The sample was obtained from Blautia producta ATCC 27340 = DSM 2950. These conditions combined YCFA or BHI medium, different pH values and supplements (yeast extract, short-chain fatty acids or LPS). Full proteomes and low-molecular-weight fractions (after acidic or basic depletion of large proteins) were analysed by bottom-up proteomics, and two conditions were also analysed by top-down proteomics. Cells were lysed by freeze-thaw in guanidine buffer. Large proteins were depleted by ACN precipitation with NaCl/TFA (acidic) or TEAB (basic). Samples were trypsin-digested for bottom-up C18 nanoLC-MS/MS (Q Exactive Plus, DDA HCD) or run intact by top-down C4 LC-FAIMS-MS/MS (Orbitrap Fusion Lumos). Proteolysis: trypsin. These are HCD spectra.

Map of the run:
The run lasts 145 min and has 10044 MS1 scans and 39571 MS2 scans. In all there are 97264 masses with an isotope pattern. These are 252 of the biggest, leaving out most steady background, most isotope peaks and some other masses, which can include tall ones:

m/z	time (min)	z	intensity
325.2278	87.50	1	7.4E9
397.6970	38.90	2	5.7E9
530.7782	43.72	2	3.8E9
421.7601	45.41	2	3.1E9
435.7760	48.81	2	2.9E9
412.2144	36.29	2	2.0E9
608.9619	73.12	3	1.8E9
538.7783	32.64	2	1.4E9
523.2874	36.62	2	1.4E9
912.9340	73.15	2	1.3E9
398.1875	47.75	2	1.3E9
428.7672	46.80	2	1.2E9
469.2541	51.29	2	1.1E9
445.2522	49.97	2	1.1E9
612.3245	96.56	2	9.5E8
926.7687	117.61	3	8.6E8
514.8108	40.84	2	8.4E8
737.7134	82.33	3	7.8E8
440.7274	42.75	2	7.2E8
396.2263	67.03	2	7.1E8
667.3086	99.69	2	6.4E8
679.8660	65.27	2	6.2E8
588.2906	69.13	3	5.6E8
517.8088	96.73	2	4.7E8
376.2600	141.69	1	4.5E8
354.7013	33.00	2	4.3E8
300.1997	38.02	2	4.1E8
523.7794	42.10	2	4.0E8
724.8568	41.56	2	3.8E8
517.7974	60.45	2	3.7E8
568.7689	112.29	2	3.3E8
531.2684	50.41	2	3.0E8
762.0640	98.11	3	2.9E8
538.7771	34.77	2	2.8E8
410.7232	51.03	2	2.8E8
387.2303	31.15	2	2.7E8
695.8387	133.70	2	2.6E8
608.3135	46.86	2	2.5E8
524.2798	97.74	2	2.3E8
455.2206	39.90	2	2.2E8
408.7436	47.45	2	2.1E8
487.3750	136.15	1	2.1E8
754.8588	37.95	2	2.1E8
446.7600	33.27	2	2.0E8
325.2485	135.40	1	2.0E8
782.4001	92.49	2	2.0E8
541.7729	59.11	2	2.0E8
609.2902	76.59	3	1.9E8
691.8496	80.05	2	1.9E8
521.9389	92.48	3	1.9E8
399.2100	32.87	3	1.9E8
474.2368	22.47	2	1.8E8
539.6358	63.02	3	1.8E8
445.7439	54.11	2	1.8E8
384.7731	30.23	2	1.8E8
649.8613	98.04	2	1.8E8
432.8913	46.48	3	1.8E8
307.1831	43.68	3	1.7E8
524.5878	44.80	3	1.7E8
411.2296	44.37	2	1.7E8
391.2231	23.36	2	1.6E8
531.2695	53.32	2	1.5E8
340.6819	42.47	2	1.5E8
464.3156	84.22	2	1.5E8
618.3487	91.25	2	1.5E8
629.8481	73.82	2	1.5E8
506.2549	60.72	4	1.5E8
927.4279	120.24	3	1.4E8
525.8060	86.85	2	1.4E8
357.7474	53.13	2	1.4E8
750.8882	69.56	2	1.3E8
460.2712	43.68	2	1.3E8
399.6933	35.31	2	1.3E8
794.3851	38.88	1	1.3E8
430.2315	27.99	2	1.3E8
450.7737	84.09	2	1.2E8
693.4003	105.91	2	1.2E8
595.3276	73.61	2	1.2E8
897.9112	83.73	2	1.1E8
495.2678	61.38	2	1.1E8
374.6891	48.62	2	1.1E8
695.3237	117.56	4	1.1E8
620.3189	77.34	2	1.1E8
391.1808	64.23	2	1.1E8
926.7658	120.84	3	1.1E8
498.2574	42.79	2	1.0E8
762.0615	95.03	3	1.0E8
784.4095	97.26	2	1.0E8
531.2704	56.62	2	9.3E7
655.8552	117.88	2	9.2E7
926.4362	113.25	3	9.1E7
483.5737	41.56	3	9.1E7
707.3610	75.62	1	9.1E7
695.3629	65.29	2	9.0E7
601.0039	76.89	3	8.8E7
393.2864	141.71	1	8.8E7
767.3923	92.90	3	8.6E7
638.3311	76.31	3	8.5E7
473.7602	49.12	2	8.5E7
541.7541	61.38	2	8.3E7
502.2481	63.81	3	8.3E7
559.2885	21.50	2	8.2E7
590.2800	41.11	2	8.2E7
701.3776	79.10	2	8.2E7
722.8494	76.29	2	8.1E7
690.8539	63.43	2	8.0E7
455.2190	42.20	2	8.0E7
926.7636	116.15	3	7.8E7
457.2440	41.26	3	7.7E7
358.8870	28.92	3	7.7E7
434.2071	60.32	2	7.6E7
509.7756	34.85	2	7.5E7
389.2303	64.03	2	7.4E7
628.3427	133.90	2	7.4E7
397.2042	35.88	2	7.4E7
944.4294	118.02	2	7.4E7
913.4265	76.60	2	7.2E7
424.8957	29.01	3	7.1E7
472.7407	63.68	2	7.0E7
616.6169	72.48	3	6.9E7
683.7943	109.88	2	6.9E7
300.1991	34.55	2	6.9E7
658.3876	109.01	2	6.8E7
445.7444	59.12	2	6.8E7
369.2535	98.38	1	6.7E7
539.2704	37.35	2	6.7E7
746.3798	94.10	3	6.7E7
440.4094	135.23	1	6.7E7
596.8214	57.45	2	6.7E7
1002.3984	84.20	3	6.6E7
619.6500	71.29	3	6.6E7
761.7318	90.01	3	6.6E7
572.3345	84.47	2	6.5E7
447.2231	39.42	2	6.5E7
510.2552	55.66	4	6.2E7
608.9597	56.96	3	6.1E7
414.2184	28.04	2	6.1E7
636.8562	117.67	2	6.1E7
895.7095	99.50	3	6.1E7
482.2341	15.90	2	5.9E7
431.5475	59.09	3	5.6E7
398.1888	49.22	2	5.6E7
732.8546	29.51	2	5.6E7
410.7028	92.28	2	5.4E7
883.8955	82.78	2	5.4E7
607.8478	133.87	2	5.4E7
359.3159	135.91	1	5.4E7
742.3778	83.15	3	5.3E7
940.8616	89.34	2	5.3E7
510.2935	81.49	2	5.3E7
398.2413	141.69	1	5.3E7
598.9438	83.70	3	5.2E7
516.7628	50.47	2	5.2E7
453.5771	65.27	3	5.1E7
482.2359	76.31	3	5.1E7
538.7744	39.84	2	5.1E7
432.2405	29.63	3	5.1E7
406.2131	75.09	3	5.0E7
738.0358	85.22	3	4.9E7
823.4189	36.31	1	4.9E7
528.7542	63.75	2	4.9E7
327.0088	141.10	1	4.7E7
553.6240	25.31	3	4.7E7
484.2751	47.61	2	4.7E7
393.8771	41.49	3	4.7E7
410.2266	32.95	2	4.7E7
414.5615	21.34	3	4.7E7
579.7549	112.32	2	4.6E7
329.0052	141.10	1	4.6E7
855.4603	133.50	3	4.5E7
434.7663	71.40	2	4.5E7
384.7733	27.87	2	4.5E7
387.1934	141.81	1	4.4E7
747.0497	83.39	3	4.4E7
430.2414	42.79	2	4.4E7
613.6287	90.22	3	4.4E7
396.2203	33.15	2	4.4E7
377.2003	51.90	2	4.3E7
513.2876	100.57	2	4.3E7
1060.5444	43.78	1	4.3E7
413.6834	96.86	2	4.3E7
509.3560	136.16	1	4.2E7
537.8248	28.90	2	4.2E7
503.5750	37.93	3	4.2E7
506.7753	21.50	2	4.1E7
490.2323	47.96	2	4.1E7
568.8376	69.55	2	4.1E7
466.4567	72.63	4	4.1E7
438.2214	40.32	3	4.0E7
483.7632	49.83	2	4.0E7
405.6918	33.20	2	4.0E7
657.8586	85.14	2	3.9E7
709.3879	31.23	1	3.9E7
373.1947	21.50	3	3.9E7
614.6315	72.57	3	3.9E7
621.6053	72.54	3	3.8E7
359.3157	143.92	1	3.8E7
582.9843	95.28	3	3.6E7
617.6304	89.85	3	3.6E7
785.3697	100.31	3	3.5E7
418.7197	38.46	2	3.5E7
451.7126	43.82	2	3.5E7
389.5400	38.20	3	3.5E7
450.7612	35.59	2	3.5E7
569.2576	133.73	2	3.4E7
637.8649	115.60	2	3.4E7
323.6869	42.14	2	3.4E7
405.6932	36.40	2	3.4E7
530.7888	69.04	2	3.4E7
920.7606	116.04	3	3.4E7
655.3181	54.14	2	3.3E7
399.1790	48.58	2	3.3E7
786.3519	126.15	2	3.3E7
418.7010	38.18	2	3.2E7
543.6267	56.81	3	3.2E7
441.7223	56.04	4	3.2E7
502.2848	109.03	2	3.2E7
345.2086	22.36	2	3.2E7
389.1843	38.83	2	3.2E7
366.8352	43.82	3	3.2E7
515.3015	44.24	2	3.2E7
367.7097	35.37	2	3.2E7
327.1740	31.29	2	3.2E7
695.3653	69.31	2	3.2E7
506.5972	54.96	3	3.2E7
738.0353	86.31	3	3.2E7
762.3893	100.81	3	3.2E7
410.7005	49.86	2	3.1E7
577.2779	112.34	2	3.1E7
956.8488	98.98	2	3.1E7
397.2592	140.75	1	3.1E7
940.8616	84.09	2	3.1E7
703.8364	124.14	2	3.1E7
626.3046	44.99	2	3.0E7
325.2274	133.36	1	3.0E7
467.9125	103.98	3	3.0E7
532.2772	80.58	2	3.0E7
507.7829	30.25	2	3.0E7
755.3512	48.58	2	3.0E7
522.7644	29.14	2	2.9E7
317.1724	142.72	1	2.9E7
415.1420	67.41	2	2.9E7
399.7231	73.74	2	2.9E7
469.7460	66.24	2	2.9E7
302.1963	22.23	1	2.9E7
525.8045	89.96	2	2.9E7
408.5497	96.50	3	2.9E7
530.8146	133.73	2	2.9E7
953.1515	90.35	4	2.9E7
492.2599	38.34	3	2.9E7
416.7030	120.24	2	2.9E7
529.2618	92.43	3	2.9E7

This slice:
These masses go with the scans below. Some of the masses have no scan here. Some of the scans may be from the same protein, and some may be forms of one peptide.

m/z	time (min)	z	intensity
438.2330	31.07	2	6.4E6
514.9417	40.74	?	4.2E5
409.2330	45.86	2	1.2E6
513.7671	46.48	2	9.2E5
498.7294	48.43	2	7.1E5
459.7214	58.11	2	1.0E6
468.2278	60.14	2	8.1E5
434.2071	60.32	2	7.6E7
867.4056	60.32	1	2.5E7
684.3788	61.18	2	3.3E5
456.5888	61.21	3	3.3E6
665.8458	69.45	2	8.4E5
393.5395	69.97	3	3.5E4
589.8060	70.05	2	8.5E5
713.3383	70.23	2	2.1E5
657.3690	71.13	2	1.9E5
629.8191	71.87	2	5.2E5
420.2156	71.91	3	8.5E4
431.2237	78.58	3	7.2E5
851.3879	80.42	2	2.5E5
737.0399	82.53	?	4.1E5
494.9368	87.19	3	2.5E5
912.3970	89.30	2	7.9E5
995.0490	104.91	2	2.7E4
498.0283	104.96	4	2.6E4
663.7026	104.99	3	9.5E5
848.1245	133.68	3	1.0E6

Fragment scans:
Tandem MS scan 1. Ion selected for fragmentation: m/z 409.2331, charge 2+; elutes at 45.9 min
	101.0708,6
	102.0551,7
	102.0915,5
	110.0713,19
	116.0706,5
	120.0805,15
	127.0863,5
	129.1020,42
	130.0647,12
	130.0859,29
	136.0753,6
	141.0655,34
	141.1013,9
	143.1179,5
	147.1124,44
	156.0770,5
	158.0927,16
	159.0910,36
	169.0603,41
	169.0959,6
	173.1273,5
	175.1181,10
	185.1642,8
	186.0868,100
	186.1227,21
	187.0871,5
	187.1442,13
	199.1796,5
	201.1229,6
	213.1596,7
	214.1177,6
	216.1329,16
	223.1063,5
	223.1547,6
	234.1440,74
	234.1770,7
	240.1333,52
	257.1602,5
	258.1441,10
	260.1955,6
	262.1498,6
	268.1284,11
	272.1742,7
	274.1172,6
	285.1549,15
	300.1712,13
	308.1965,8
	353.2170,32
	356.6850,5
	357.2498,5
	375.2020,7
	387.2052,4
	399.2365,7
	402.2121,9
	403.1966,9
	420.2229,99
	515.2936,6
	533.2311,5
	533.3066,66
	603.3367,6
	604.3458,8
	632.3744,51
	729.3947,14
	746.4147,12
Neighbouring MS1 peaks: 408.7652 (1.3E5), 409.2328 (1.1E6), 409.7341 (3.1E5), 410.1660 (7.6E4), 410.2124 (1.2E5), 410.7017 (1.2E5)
Sequences that fit:
1. ANVLWSK (very high, 99%)
Ions assigned: b2 186.0868, y3 420.2229, y2 234.1440, y4 533.3066, y5 632.3744, y1 147.1124, y1-18 129.1020, b2-17 169.0603, Imm-W 159.0910, y1-17 130.0859, int NV-28 186.1227, y2-18 216.1329, a2 158.0927, b3 285.1549, y6-17 729.3947, int LW 300.1712, y6 746.4147, b3-17 268.1284, y3-17 403.1966, y3-18 402.2121, int VL-28 185.1642, int VL 213.1596, int VLW 399.2365, int LW-28 272.1742, int NV 214.1177, y4-18 515.2936, int WS 274.1172, a3 257.1602

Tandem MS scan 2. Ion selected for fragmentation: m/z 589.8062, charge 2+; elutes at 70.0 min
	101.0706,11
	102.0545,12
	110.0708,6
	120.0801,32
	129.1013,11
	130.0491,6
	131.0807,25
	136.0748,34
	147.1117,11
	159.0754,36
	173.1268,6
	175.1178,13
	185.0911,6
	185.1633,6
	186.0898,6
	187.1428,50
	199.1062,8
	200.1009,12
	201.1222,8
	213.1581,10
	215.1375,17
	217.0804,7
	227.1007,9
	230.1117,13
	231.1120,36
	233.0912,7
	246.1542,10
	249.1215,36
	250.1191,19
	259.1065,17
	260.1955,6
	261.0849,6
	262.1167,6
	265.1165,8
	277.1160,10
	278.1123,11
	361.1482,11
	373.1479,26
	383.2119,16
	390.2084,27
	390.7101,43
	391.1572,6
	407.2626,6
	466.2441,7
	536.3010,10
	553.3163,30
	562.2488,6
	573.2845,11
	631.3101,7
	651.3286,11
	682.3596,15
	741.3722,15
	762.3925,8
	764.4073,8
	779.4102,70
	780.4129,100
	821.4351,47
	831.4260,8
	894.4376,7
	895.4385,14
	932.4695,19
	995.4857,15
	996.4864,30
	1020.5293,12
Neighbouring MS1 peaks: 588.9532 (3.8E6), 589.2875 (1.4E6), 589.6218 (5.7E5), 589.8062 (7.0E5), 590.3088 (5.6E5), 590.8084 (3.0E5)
Sequences that fit:
1. SAAQGIDEFIK (very high, 99%)
Ions assigned: y7 821.4351, b2 159.0754, Imm-F 120.0801, a2 131.0807, y8-17 932.4695, b3 230.1117, Imm-E 102.0545, y9 1020.5293, y1-18 129.1013, y1 147.1117, y5 651.3286, Imm-Q 101.0706, y4 536.3010, y6 764.4073, y8-18(2+) 466.2441, y3 407.2626, y2 260.1955

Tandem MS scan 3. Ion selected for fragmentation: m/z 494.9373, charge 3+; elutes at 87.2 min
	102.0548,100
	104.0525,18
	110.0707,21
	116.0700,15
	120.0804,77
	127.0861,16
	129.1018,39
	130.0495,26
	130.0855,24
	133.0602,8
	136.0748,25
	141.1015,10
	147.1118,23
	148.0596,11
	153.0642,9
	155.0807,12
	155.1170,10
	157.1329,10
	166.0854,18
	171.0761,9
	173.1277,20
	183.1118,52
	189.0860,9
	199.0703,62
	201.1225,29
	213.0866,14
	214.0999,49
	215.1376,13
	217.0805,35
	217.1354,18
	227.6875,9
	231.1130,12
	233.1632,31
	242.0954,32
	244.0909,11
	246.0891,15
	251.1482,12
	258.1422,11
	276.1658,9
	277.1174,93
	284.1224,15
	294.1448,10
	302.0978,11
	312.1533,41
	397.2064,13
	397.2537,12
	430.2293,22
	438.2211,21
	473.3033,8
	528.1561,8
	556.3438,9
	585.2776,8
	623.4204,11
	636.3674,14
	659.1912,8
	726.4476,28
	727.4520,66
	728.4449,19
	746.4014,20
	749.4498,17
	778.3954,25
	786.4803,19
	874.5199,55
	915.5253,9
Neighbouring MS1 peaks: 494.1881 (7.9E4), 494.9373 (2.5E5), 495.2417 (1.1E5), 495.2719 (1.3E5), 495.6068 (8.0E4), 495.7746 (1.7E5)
Sequences that fit:
1. GPEGNIEYLLHLK (high, 90%)
Ions assigned: Imm-E 102.0548, y1-18 129.1018, Imm-Y 136.0748, y1-17 130.0855, y1 147.1118, Imm-H 110.0707, y6 786.4803, a2 127.0861, b3 284.1224, b2 155.0807, y3 397.2537, y5 623.4204, y7 915.5253

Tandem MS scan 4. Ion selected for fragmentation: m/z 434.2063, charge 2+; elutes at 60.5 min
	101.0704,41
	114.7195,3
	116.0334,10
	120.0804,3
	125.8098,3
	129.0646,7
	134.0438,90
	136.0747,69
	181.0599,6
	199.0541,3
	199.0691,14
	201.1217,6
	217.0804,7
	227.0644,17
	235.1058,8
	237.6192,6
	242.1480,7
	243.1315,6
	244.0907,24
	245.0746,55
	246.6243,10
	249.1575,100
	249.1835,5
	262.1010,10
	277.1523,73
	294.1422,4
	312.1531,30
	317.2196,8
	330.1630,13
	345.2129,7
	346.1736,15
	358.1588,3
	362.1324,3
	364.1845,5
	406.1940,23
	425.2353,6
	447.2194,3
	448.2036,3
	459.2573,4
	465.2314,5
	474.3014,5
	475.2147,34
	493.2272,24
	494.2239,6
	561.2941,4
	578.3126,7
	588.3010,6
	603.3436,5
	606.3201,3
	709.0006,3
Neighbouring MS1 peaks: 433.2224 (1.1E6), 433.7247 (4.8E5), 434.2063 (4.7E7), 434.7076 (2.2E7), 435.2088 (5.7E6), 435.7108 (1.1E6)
Sequences that fit:
1. YIESLQD (high, 85%)
2. other (very low, 15%)
Ions assigned: a2 249.1575, y1 134.0438, b2 277.1523, Imm-Y 136.0747, y2-17 245.0746, Imm-Q 101.0704, b4-18 475.2147, int IES-18 312.1531, b4 493.2272, y2-18 244.0907, b3 406.1940, int ES-18 199.0691, int IES 330.1630, y1-18 116.0334, y2 262.1010, int ES 217.0804, int LQ 242.1480, int IE 243.1315, int SL 201.1217, b5-18 588.3010, a4 465.2314, y3-17 358.1588

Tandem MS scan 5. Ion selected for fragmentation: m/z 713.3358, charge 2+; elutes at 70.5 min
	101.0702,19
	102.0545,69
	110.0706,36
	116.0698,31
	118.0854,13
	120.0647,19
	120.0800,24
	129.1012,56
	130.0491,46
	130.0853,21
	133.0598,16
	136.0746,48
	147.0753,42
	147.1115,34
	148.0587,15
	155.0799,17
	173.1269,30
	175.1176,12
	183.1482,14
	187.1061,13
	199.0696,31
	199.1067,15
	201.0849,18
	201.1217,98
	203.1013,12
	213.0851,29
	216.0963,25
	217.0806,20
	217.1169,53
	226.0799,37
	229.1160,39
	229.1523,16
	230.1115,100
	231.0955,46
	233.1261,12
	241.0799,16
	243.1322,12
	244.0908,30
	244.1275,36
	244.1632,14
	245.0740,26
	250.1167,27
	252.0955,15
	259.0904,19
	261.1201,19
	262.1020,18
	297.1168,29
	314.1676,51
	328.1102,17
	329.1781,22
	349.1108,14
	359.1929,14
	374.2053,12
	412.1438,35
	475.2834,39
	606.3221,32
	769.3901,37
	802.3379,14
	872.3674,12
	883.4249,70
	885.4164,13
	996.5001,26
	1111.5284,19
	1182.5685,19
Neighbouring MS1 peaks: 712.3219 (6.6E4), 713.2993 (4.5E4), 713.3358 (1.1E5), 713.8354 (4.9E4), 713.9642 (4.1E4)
Sequences that fit:
1. ENADLNYMSQLK (very high, 99%)
Ions assigned: y7 883.4249, a1 102.0545, y1-18 129.1012, Imm-Y 136.0746, y4 475.2834, y6 769.3901, b2-18 226.0799, b4-18 412.1438, y1 147.1115, y5 606.3221, b2 244.0908, b3-18 297.1168, y8 996.5001, a2 216.0963, int SQL 329.1781, y1-17 130.0853, y9 1111.5284, y10 1182.5685, Imm-Q 101.0702

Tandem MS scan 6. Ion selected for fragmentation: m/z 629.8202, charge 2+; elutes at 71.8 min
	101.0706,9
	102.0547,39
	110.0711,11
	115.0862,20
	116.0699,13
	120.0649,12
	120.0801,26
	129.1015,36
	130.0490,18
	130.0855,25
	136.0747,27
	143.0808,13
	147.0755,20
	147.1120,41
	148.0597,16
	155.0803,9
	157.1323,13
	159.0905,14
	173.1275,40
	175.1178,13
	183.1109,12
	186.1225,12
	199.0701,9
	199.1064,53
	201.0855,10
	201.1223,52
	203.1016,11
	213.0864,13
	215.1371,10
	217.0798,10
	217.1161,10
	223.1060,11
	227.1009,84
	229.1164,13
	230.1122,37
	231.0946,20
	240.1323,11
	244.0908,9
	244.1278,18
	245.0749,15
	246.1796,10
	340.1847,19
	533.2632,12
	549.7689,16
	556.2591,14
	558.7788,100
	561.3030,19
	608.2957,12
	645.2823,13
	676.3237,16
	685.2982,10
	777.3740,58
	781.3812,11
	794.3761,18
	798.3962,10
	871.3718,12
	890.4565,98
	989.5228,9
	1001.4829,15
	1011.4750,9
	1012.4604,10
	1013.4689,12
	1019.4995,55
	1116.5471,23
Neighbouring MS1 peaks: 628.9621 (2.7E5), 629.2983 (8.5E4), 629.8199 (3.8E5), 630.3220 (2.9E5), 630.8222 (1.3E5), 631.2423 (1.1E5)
Sequences that fit:
1. AAPELTDEWVK (very high, 99%)
Ions assigned: y9(2+) 558.7788, y7 890.4565, y6 777.3740, y8 1019.4995, y1 147.1120, Imm-E 102.0547, y1-18 129.1015, y1-17 130.0855, y9 1116.5471, a2 115.0862, y4 561.3030, int PEL 340.1847, y5 676.3237, y9-18(2+) 549.7689, y8-18 1001.4829, Imm-W 159.0905, int PELTD 556.2591, b2 143.0808, b3 240.1323, int PELTDE 685.2982, y2 246.1796

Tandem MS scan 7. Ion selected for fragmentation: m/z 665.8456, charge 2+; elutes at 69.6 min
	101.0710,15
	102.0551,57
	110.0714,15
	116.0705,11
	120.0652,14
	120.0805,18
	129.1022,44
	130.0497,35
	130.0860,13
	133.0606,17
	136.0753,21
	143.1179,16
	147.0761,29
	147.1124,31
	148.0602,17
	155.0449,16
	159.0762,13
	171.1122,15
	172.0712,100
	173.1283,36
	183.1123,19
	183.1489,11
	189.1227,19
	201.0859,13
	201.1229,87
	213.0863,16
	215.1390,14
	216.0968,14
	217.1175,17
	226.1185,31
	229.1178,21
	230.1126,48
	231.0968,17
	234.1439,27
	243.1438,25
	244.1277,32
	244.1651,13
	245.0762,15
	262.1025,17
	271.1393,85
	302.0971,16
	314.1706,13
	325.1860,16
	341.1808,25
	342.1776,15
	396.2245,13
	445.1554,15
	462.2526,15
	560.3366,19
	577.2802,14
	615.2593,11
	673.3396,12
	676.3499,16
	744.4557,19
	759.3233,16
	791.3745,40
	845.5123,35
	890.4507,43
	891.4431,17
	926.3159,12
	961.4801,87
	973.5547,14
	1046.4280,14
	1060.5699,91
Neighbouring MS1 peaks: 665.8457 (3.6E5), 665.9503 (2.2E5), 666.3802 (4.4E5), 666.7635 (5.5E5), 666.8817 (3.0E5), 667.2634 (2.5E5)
Sequences that fit:
1. GNVVAVDVDDISK (very high, 99%)
Ions assigned: b2 172.0712, y9 961.4801, b3 271.1393, y1-18 129.1022, y8 890.4507, y7 791.3745, y1 147.1124, y2 234.1439, a3 243.1438, y2-17 217.1175, b2-17 155.0449, y6 676.3499, int DVDD 445.1554, y4 462.2526, y5 577.2802, int VDV 314.1706, y1-17 130.0860

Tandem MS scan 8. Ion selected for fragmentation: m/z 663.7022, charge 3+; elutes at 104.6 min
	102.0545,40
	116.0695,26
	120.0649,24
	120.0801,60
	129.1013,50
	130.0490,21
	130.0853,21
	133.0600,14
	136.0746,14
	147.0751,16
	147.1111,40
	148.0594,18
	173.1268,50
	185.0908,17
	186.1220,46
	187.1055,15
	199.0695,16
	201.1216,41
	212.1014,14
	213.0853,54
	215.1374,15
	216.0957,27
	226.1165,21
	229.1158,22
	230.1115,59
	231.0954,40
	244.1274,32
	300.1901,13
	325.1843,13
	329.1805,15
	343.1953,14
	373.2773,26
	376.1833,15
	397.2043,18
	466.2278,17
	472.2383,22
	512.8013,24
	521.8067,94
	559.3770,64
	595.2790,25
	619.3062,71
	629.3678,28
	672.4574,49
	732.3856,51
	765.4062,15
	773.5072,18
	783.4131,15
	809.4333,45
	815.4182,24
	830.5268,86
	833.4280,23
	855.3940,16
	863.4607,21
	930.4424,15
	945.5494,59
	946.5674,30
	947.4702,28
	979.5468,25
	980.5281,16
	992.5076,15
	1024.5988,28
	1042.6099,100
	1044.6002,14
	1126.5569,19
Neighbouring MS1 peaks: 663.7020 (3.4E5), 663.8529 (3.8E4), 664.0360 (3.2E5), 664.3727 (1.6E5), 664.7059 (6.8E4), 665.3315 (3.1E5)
Sequences that fit:
1. DKVEFITNPDGTISVLIK (very high, 99%)
Ions assigned: y10 1042.6099, y10(2+) 521.8067, y8 830.5268, b5 619.3062, y5 559.3770, Imm-F 120.0801, y9 945.5494, int PD 213.0853, b6 732.3856, y1-18 129.1013, int IS-28 173.1268, y6 672.4574, int IS 201.1216, y1 147.1111, Imm-E 102.0545, b2 244.1274, y10-18 1024.5988, b8 947.4702, int TN 216.0957, y3 373.2773, y10-18(2+) 512.8013, b7-18 815.4182, b7 833.4280, int VE 229.1158, b4 472.2383, b2-18 226.1165, y1-17 130.0853, y7 773.5072, int PD-28 185.0908, int IT 215.1374, int VEF 376.1833, int SV 187.1055, int ITN 329.1805, b8-17 930.4424, b3 343.1953, int NP 212.1014, int ISV 300.1901, b3-18 325.1843

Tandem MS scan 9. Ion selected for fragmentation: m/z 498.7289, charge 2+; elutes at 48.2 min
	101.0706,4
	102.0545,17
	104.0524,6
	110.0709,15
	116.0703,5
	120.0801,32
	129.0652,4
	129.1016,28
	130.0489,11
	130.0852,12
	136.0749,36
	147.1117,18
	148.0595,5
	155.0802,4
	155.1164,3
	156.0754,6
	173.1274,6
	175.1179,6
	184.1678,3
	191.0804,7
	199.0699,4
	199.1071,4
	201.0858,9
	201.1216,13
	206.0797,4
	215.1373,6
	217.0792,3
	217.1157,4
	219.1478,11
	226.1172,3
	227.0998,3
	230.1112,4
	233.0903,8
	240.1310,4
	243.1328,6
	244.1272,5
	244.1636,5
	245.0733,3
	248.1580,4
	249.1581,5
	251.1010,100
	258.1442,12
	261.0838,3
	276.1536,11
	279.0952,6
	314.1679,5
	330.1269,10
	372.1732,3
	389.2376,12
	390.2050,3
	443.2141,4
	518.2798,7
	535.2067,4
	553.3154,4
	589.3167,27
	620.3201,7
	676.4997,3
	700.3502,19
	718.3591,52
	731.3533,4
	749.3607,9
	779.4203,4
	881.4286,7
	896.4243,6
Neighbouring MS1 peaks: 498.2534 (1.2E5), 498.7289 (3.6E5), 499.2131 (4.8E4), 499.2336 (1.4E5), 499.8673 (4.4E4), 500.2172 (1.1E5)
Sequences that fit:
1. DYEAELEK (very high, 99%)
Ions assigned: a2 251.1010, y6 718.3591, Imm-Y 136.0749, y1-18 129.1016, y5 589.3167, y6-18 700.3502, y1 147.1117, Imm-E 102.0545, y2-18 258.1442, y1-17 130.0852, y3 389.2376, y2 276.1536, int EAE 330.1269, int EA 201.0858, y7 881.4286, y4 518.2798, int EL-28 215.1373, b2 279.0952, int EL 243.1328, int AEL 314.1679, int EAEL 443.2141, int ELE 372.1732, b2-18 261.0838

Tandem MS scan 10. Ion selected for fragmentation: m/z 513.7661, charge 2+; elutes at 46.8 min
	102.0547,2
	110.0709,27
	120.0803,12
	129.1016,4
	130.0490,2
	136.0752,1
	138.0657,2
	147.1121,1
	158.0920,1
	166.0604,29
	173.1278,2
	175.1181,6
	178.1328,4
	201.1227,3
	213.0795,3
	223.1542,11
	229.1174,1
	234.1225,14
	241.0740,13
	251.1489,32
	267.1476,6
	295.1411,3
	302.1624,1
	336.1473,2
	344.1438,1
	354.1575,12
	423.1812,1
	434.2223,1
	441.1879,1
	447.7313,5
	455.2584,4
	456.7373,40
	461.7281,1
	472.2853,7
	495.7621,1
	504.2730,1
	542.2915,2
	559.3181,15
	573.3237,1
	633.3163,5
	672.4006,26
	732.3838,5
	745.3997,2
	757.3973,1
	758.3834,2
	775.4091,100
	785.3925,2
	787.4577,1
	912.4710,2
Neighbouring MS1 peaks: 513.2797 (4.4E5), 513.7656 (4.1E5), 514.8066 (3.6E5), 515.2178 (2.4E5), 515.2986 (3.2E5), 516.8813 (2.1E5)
Sequences that fit:
1. FFVAQTEGK (high, 90%)
Ions assigned: Imm-F 120.0803, a2 267.1476, y7 732.3838, y6 633.3163, y1-18 129.1016, b2 295.1411, Imm-E 102.0547, y4 434.2223, y1 147.1121

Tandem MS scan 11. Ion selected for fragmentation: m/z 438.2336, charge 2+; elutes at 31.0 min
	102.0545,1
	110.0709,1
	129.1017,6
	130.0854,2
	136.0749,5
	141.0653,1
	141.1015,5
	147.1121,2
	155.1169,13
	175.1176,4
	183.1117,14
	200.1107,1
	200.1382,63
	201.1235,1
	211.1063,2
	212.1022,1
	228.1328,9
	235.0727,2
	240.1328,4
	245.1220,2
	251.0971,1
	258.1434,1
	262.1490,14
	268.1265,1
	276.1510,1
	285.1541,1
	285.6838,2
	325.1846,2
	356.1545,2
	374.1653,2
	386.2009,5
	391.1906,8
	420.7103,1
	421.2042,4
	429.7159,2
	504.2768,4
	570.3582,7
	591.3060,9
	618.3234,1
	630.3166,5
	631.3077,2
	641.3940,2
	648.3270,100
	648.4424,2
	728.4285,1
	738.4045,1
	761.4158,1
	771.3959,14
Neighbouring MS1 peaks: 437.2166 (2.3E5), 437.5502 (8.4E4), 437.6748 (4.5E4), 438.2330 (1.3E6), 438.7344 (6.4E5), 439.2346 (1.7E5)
Sequences that fit:
1. NIGSIESR (very high, 99%)
Ions assigned: y6 648.3270, a2 200.1382, y2 262.1490, int SI-18 183.1117, y5 591.3060, b2 228.1328, y3 391.1906, y6-18 630.3166, y1 175.1176, y4 504.2768, int IGS-18 240.1328, y2-17 245.1220, y3-17 374.1653, b2-17 211.1063, precursor-17(2+) 429.7159, b3 285.1541, b3-17 268.1265, int IGS 258.1434, int SI 201.1235, Imm-E 102.0545, y7 761.4158

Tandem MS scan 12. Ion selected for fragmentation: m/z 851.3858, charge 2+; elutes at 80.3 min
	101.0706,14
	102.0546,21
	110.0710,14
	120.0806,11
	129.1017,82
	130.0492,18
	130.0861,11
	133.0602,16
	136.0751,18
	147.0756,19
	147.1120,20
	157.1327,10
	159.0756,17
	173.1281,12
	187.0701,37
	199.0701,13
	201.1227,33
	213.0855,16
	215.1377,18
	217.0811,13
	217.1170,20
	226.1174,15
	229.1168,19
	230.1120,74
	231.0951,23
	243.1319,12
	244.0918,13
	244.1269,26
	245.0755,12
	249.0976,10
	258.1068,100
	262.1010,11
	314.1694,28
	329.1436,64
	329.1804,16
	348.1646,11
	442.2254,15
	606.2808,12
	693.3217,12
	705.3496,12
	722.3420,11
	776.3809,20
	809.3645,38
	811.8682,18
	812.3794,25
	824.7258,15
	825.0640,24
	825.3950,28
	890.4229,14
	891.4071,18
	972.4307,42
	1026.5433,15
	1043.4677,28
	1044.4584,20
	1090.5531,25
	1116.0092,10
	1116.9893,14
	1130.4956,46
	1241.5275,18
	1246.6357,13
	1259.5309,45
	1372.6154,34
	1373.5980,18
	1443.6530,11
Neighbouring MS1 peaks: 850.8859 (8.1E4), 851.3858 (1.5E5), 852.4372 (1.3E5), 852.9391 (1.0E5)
Sequences that fit:
1. DAAALESAYSDETMVK with an M+1 precursor (very high, 99%)
Ions assigned: b3 258.1068, y1-18 129.1017, a3 230.1120, b4 329.1436, y10 1130.4956, y11 1259.5309, y8 972.4307, y7 809.3645, b2 187.0701, y12 1372.6154, y9 1043.4677, int ALE 314.1694, int ET 231.0951, Imm-E 102.0546, y1 147.1120, int LE-28 215.1377, Imm-Y 136.0751, y11-18 1241.5275, a2 159.0756, int ET-18 213.0855, b5 442.2254, int ES-18 199.0701, int ES 217.0811, int DE 245.0755, int LE 243.1319, y6 722.3420, y1-17 130.0861, y13 1443.6530

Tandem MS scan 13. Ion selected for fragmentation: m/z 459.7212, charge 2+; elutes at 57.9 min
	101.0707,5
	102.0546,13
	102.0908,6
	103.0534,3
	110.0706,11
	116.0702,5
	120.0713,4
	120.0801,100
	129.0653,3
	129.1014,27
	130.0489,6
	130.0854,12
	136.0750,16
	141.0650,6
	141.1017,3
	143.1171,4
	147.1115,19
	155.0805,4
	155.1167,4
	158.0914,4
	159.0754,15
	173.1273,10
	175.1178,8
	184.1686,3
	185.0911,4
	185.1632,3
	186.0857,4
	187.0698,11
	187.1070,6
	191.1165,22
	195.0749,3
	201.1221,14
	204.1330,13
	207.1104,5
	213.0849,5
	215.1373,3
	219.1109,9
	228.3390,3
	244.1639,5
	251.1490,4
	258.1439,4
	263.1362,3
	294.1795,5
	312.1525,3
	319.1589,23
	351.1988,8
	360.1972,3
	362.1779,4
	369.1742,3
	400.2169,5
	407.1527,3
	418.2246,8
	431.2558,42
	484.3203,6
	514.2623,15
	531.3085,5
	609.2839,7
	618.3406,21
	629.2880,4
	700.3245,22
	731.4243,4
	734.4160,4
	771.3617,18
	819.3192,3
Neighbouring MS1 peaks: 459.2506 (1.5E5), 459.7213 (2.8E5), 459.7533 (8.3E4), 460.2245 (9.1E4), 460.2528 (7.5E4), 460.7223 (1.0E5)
Sequences that fit:
1. FAADYGFK (very high, 99%)
Ions assigned: Imm-F 120.0801, y1-18 129.1014, a2 191.1165, y6 700.3245, y1 147.1115, y7 771.3617, Imm-Y 136.0750, y4 514.2623, y1-17 130.0854, b2 219.1109, y3 351.1988, y2 294.1795, y5 629.2880, int ADYG 407.1527

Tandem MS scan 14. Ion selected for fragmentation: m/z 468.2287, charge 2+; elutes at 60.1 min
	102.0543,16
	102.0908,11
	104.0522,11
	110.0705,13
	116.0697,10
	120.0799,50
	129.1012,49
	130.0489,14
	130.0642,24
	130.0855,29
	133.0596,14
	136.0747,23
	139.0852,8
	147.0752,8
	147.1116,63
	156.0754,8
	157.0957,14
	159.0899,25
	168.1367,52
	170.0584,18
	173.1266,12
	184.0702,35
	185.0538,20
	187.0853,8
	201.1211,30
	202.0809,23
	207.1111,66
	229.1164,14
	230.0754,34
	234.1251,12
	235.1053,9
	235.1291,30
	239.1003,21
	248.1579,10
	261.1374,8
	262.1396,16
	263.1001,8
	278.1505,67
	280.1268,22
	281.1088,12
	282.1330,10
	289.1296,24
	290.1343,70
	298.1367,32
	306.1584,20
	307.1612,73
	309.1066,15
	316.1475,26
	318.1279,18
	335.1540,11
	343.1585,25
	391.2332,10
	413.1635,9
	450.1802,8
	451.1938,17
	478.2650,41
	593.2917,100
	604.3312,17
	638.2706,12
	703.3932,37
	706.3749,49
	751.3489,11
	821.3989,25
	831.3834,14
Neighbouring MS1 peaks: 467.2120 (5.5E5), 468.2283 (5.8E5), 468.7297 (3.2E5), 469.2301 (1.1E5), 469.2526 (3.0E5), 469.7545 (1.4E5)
Sequences that fit:
1. NDLDSIMK (very high, 99%)
Ions assigned: y5 593.2917, y2 278.1505, y1 147.1116, y1-18 129.1012, y6 706.3749, y4 478.2650, b2 230.0754, int LDS-18 298.1367, y1-17 130.0855, int LDS 316.1475, b3 343.1585, y7 821.3989, a2 202.0809, Imm-M 104.0522, y3 391.2332

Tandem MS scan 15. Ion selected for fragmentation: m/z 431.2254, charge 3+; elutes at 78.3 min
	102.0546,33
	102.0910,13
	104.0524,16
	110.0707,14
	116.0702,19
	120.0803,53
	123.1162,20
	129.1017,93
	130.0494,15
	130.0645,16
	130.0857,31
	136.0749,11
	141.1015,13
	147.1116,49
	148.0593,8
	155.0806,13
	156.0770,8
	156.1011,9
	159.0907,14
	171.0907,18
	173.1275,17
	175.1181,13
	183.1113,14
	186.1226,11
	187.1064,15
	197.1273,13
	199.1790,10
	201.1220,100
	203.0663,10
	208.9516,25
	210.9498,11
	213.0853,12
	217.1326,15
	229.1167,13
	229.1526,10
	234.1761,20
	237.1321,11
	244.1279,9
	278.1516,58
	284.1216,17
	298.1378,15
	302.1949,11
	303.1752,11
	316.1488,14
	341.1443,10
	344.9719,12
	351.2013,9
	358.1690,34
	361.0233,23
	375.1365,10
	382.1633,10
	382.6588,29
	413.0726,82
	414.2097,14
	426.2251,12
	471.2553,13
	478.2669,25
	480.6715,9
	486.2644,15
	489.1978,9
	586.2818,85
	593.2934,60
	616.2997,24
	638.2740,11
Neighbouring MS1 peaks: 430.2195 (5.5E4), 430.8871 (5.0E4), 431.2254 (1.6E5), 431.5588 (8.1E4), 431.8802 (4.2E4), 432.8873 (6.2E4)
Against scan 14, this peptide measures about 356.21 Da heavier. Shared peaks include scan 14's y1, y2, y4 and y5. Shifted by that mass: scan 14's b2 to 586.2818 (b5 here).
Sequences that fit:
1. DIKNDLDSIMK (very high, 99%)
Ions assigned: a2 201.1220, y1-18 129.1017, b5 586.2818, y5 593.2934, y2 278.1516, y1 147.1116, int KND 358.1690, y1-17 130.0857, y4 478.2669, Imm-M 104.0524, int LDS-18 298.1378, int LDS 316.1488, b4 471.2553, b2 229.1167

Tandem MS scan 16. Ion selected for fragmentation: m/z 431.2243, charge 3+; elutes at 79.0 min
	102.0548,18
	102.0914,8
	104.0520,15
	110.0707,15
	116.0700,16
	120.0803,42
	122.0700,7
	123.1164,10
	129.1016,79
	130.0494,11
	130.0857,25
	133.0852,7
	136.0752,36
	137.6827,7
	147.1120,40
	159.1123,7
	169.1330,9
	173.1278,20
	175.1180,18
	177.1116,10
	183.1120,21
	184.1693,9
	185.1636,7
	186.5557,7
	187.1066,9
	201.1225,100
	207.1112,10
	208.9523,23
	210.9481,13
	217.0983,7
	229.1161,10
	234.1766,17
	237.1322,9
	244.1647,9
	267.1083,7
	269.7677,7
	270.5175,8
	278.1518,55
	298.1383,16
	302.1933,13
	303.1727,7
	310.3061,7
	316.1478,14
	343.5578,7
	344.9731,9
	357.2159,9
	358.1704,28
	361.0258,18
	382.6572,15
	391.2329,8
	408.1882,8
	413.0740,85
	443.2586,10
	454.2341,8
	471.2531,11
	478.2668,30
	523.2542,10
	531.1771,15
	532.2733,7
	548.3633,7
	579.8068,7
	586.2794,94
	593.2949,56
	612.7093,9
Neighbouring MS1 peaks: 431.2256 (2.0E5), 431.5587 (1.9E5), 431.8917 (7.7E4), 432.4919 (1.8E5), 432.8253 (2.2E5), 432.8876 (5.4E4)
The same precursor as scan 15. Shared peaks include scan 15's b2, b4, b5, y1, y2, y4 and y5.
Sequences that fit:
1. DIKNDLDSIMK (very high, 99%)
Ions assigned: a2 201.1225, b5 586.2794, y1-18 129.1016, y5 593.2949, y2 278.1518, y1 147.1120, y4 478.2668, int KND 358.1704, y1-17 130.0857, int LDS-18 298.1383, Imm-M 104.0520, int LDS 316.1478, b4 471.2531, b2 229.1161, a4 443.2586, y3 391.2329, y10-18(2+) 579.8068, y9(2+) 532.2733

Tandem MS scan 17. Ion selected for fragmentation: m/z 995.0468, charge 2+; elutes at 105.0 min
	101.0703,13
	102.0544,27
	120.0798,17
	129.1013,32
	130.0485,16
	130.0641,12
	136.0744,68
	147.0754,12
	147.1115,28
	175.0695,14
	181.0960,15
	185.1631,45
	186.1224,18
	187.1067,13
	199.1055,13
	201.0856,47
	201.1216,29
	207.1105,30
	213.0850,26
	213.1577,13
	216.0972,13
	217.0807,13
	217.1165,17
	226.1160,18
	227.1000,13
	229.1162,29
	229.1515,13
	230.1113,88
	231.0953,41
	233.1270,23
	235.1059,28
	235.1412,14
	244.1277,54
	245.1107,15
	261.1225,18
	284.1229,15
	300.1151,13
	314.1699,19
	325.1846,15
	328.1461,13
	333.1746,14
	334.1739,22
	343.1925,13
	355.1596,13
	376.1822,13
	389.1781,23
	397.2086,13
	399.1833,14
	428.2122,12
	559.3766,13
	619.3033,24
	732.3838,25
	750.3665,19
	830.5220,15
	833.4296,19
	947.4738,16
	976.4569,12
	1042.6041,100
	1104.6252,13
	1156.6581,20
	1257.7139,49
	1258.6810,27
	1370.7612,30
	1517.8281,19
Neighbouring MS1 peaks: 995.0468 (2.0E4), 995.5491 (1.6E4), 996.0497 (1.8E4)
The same neutral mass as scan 8, in a different charge state and at about the same time. Recurring here: scan 8's b5, b6, b7, b8, y1, y5, y8 and y10.
Sequences that fit:
1. DKVEFITNPDGTISVLIK (very high, 99%)
Ions assigned: y10 1042.6041, b2 244.1277, y12 1257.7139, y1-18 129.1013, y13 1370.7612, y1 147.1115, Imm-E 102.0544, b6 732.3838, b5 619.3033, y11 1156.6581, y14 1517.8281, b7 833.4296, b14-18(2+) 750.3665, b2-18 226.1160, Imm-F 120.0798, b8 947.4738, y8 830.5220, b3-18 325.1846, int VEF 376.1822, y5 559.3766, b3 343.1925, b2-17 227.1000

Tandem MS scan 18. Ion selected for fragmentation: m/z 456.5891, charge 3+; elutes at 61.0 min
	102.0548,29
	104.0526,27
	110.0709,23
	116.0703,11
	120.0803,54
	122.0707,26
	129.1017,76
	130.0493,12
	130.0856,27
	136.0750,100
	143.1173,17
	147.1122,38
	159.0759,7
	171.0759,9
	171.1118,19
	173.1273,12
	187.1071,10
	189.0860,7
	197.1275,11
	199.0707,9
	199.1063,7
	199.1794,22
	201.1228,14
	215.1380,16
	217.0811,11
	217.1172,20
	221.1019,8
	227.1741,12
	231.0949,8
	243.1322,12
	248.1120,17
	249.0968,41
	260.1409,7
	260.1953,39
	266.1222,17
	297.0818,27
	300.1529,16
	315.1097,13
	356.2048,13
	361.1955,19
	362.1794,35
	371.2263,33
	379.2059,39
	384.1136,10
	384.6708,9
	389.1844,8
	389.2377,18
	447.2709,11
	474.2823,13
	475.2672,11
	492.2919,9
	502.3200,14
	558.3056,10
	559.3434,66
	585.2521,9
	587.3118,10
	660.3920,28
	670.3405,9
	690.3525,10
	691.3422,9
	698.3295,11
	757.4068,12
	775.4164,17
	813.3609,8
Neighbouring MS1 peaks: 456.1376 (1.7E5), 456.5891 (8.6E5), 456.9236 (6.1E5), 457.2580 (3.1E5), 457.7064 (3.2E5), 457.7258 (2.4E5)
Sequences that fit:
1. QHLLTDTGIELK (very high, 99%)
Ions assigned: y1-18 129.1017, y5 559.3434, b2-17 249.0968, y2 260.1953, b3 379.2059, y1 147.1122, b3-17 362.1794, y3-18 371.2263, Imm-E 102.0548, y6 660.3920, y1-17 130.0856, Imm-H 110.0709, int LL-28 199.1794, int GI 171.1118, b3-18 361.1955, y3 389.2377, y7 775.4164, b2-18 248.1120, b2 266.1222, int GI-28 143.1173, int GIE 300.1529, int LT 215.1380, y4 502.3200, b4-18 474.2823, int IE 243.1322, y7-18 757.4068, int LL 227.1741, b4-17 475.2672, int LT-18 197.1275, int TD 217.0811, b6-18 690.3525, int TD-18 199.0707, b6-17 691.3422, b4 492.2919, int TD-28 189.0860, int TG 159.0759

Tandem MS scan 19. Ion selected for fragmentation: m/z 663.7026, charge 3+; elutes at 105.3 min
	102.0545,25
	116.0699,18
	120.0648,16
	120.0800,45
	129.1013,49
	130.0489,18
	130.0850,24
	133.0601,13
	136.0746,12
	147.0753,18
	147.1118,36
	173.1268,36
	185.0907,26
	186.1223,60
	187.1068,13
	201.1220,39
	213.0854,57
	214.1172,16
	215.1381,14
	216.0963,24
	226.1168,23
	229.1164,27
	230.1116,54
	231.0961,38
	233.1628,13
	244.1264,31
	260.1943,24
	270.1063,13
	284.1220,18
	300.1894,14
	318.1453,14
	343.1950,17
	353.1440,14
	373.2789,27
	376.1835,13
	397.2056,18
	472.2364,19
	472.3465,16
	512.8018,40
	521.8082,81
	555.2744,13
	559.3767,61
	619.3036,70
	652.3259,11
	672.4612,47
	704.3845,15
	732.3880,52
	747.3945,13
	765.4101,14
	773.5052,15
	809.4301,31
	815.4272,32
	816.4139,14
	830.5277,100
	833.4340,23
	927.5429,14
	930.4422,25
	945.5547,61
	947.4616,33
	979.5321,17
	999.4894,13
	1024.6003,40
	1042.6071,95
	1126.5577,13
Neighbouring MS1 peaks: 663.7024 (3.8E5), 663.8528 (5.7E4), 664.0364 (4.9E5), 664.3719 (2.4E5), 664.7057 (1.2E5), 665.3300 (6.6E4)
The same precursor as scan 8. The peaks in common include that scan's y3, y5, y6, y7, y8, y9, y10 and y10(2+).
Sequences that fit:
1. DKVEFITNPDGTISVLIK (very high, 99%)
Ions assigned: y8 830.5277, y10 1042.6071, y10(2+) 521.8082, b5 619.3036, y9 945.5547, y5 559.3767, int PD 213.0854, b6 732.3880, y1-18 129.1013, y6 672.4612, Imm-F 120.0800, y10-18(2+) 512.8018, y10-18 1024.6003, int IS 201.1220, int IS-28 173.1268, y1 147.1118, b7-18 815.4272, b2 244.1264, y3 373.2789, int VE 229.1164, int PD-28 185.0907, Imm-E 102.0545, b8-17 930.4422, int TN 216.0963, y1-17 130.0850, y2 260.1943, b7 833.4340, b2-18 226.1168, b4 472.2364, b3 343.1950, y4 472.3465, y7 773.5052, b7-17 816.4139, y9-18 927.5429, int ISV 300.1894, int IT 215.1381, int VEF 376.1835, int PDG 270.1063, int SV 187.1068

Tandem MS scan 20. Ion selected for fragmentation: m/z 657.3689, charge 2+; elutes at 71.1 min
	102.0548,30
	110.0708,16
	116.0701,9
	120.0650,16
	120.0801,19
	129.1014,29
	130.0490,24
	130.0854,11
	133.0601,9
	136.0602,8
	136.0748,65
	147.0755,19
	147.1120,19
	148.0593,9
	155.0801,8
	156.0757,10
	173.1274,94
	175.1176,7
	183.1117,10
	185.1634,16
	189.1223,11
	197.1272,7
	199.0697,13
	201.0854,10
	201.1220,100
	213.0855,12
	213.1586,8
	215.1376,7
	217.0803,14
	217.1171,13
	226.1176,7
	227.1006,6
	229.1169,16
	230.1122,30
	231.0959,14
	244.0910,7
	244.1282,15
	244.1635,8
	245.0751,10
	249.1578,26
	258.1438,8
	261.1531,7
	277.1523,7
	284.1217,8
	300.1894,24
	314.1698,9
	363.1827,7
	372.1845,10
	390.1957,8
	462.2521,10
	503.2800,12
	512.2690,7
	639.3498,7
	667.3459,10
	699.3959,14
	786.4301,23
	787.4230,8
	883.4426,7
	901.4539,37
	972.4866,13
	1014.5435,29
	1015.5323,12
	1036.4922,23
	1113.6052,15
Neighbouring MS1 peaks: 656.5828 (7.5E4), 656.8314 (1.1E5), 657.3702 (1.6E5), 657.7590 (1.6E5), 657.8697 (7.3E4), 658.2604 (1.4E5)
Sequences that fit:
1. SIVIDSPVIENK (very high, 99%)
Ions assigned: b2 201.1220, a2 173.1274, y8 901.4539, Imm-E 102.0548, y9 1014.5435, y1-18 129.1014, b3 300.1894, y7 786.4301, y1 147.1120, int IV-28 185.1634, int ID 229.1169, y10 1113.6052, y2-17 244.1282, y6 699.3959, y4 503.2800, y1-17 130.0854, y3-18 372.1845, b2-18 183.1117, y3 390.1957, int IV 213.1586, y2 261.1531, int EN 244.0910, int PV 197.1272, y8-18 883.4426

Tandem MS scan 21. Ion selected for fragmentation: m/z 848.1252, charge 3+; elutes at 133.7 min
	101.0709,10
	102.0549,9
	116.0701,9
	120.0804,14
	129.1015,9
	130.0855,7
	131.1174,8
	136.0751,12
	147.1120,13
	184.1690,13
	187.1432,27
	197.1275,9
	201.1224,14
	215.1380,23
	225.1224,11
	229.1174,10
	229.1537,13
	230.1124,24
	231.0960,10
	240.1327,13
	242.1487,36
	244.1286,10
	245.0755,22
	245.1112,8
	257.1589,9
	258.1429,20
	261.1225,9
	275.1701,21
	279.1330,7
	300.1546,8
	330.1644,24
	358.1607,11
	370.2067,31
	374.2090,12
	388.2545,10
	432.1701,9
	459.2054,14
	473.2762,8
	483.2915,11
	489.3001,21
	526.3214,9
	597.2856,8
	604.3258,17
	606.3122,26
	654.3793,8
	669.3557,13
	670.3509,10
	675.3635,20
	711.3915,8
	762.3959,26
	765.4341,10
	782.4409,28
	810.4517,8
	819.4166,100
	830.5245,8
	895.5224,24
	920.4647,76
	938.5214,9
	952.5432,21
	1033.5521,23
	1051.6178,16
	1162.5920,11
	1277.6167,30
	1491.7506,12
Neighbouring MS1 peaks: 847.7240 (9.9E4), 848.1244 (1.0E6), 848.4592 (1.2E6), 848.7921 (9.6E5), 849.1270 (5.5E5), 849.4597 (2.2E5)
Sequences that fit:
1. LQQIADLLGVTIDELTGSADTIQK (very high, 99%)
Ions assigned: y8 819.4166, y9 920.4647, b2 242.1487, b3 370.2067, y12 1277.6167, b7 782.4409, int TI-28 187.1432, y7 762.3959, int TID 330.1644, b8 895.5224, y10 1033.5521, int TI 215.1380, int DE 245.0755, y4 489.3001, y2 275.1701, b9 952.5432, y2-17 258.1429, y6 675.3635, y5 604.3258, b10 1051.6178, int VT 201.1224, int TIDE 459.2054, y1 147.1120, b6 669.3557, y14 1491.7506, b4 483.2915, int IDE 358.1607, y11 1162.5920, b2-17 225.1224, y3 388.2545, Imm-Q 101.0709, int DL 229.1174, Imm-E 102.0549, int TI-18 197.1275, y1-18 129.1015, y2-18 257.1589, int IAD 300.1546, y1-17 130.0855

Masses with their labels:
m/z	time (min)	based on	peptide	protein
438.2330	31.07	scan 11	NIGSIESR	Nucleoid-associated protein (A0ABX6J1Z1)
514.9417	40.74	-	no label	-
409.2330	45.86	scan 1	ANVLWSK	peptidylprolyl isomerase (A0ABZ0U8L4)
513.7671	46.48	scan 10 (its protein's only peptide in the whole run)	FFVAQTEGK	GNAT family N-acetyltransferase (A0ABX6J7H6) (rests on one peptide)
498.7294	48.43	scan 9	DYEAELEK	peptidylprolyl isomerase (A0ABZ0U8L4)
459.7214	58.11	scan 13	FAADYGFK	peptidylprolyl isomerase (A0ABZ0U8L4)
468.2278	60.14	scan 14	NDLDSIMK	Helix-turn-helix transcriptional regulator (A0ABX6JAJ9)
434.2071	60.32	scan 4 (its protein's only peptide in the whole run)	YIESLQD	Acyl carrier protein (A0A4P6LY77) (rests on one peptide)
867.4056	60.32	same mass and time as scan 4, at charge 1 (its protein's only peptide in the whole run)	YIESLQD	Acyl carrier protein (A0A4P6LY77) (rests on one peptide)
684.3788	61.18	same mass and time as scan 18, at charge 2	QHLLTDTGIELK	Nucleoid-associated protein (A0ABX6J1Z1)
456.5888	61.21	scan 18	QHLLTDTGIELK	Nucleoid-associated protein (A0ABX6J1Z1)
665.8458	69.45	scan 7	GNVVAVDVDDISK	peptidylprolyl isomerase (A0ABZ0U8L4)
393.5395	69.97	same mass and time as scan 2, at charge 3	SAAQGIDEFIK	gltA
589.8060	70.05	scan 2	SAAQGIDEFIK	gltA
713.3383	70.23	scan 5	ENADLNYMSQLK	peptidylprolyl isomerase (A0ABZ0U8L4)
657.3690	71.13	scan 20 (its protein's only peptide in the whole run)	SIVIDSPVIENK	Uncharacterized protein (A0ABX6JC11) (rests on one peptide)
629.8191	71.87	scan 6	AAPELTDEWVK	peptidylprolyl isomerase (A0ABZ0U8L4)
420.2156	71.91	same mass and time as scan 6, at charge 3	AAPELTDEWVK	peptidylprolyl isomerase (A0ABZ0U8L4)
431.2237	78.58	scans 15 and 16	DIKNDLDSIMK	Helix-turn-helix transcriptional regulator (A0ABX6JAJ9)
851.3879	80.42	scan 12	DAAALESAYSDETMVK with an M+1 precursor	peptidylprolyl isomerase (A0ABZ0U8L4)
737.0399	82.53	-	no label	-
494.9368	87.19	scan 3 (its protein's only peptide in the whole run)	GPEGNIEYLLHLK	TlyA family RNA methyltransferase (A0ABX6JFL8) (rests on one peptide)
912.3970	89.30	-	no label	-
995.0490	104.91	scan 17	DKVEFITNPDGTISVLIK	Nucleoid-associated protein (A0ABX6J1Z1)
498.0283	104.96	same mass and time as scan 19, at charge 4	DKVEFITNPDGTISVLIK	Nucleoid-associated protein (A0ABX6J1Z1)
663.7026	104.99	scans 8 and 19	DKVEFITNPDGTISVLIK	Nucleoid-associated protein (A0ABX6J1Z1)
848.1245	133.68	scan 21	LQQIADLLGVTIDELTGSADTIQK	Helix-turn-helix transcriptional regulator (A0ABX6JAJ9)

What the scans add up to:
- Scans 1, 5, 6, 7, 9, 12 and 13: 7 peptides of peptidylprolyl isomerase (tig_1, A0ABZ0U8L4). These scans cover residues 51-63, 193-203, 224-235 and 326-364 of its 393 residues.
- Scans 8, 11, 17, 18 and 19: 3 peptides of Nucleoid-associated protein (GXM18_00055, A0ABX6J1Z1). These scans cover residues 295-306 and 316-341 of its 341 residues.
- Scans 14, 15, 16 and 21: 3 peptides of Helix-turn-helix transcriptional regulator (GXM18_17605, A0ABX6JAJ9). These scans cover residues 45-68 and 80-90 of its 141 residues.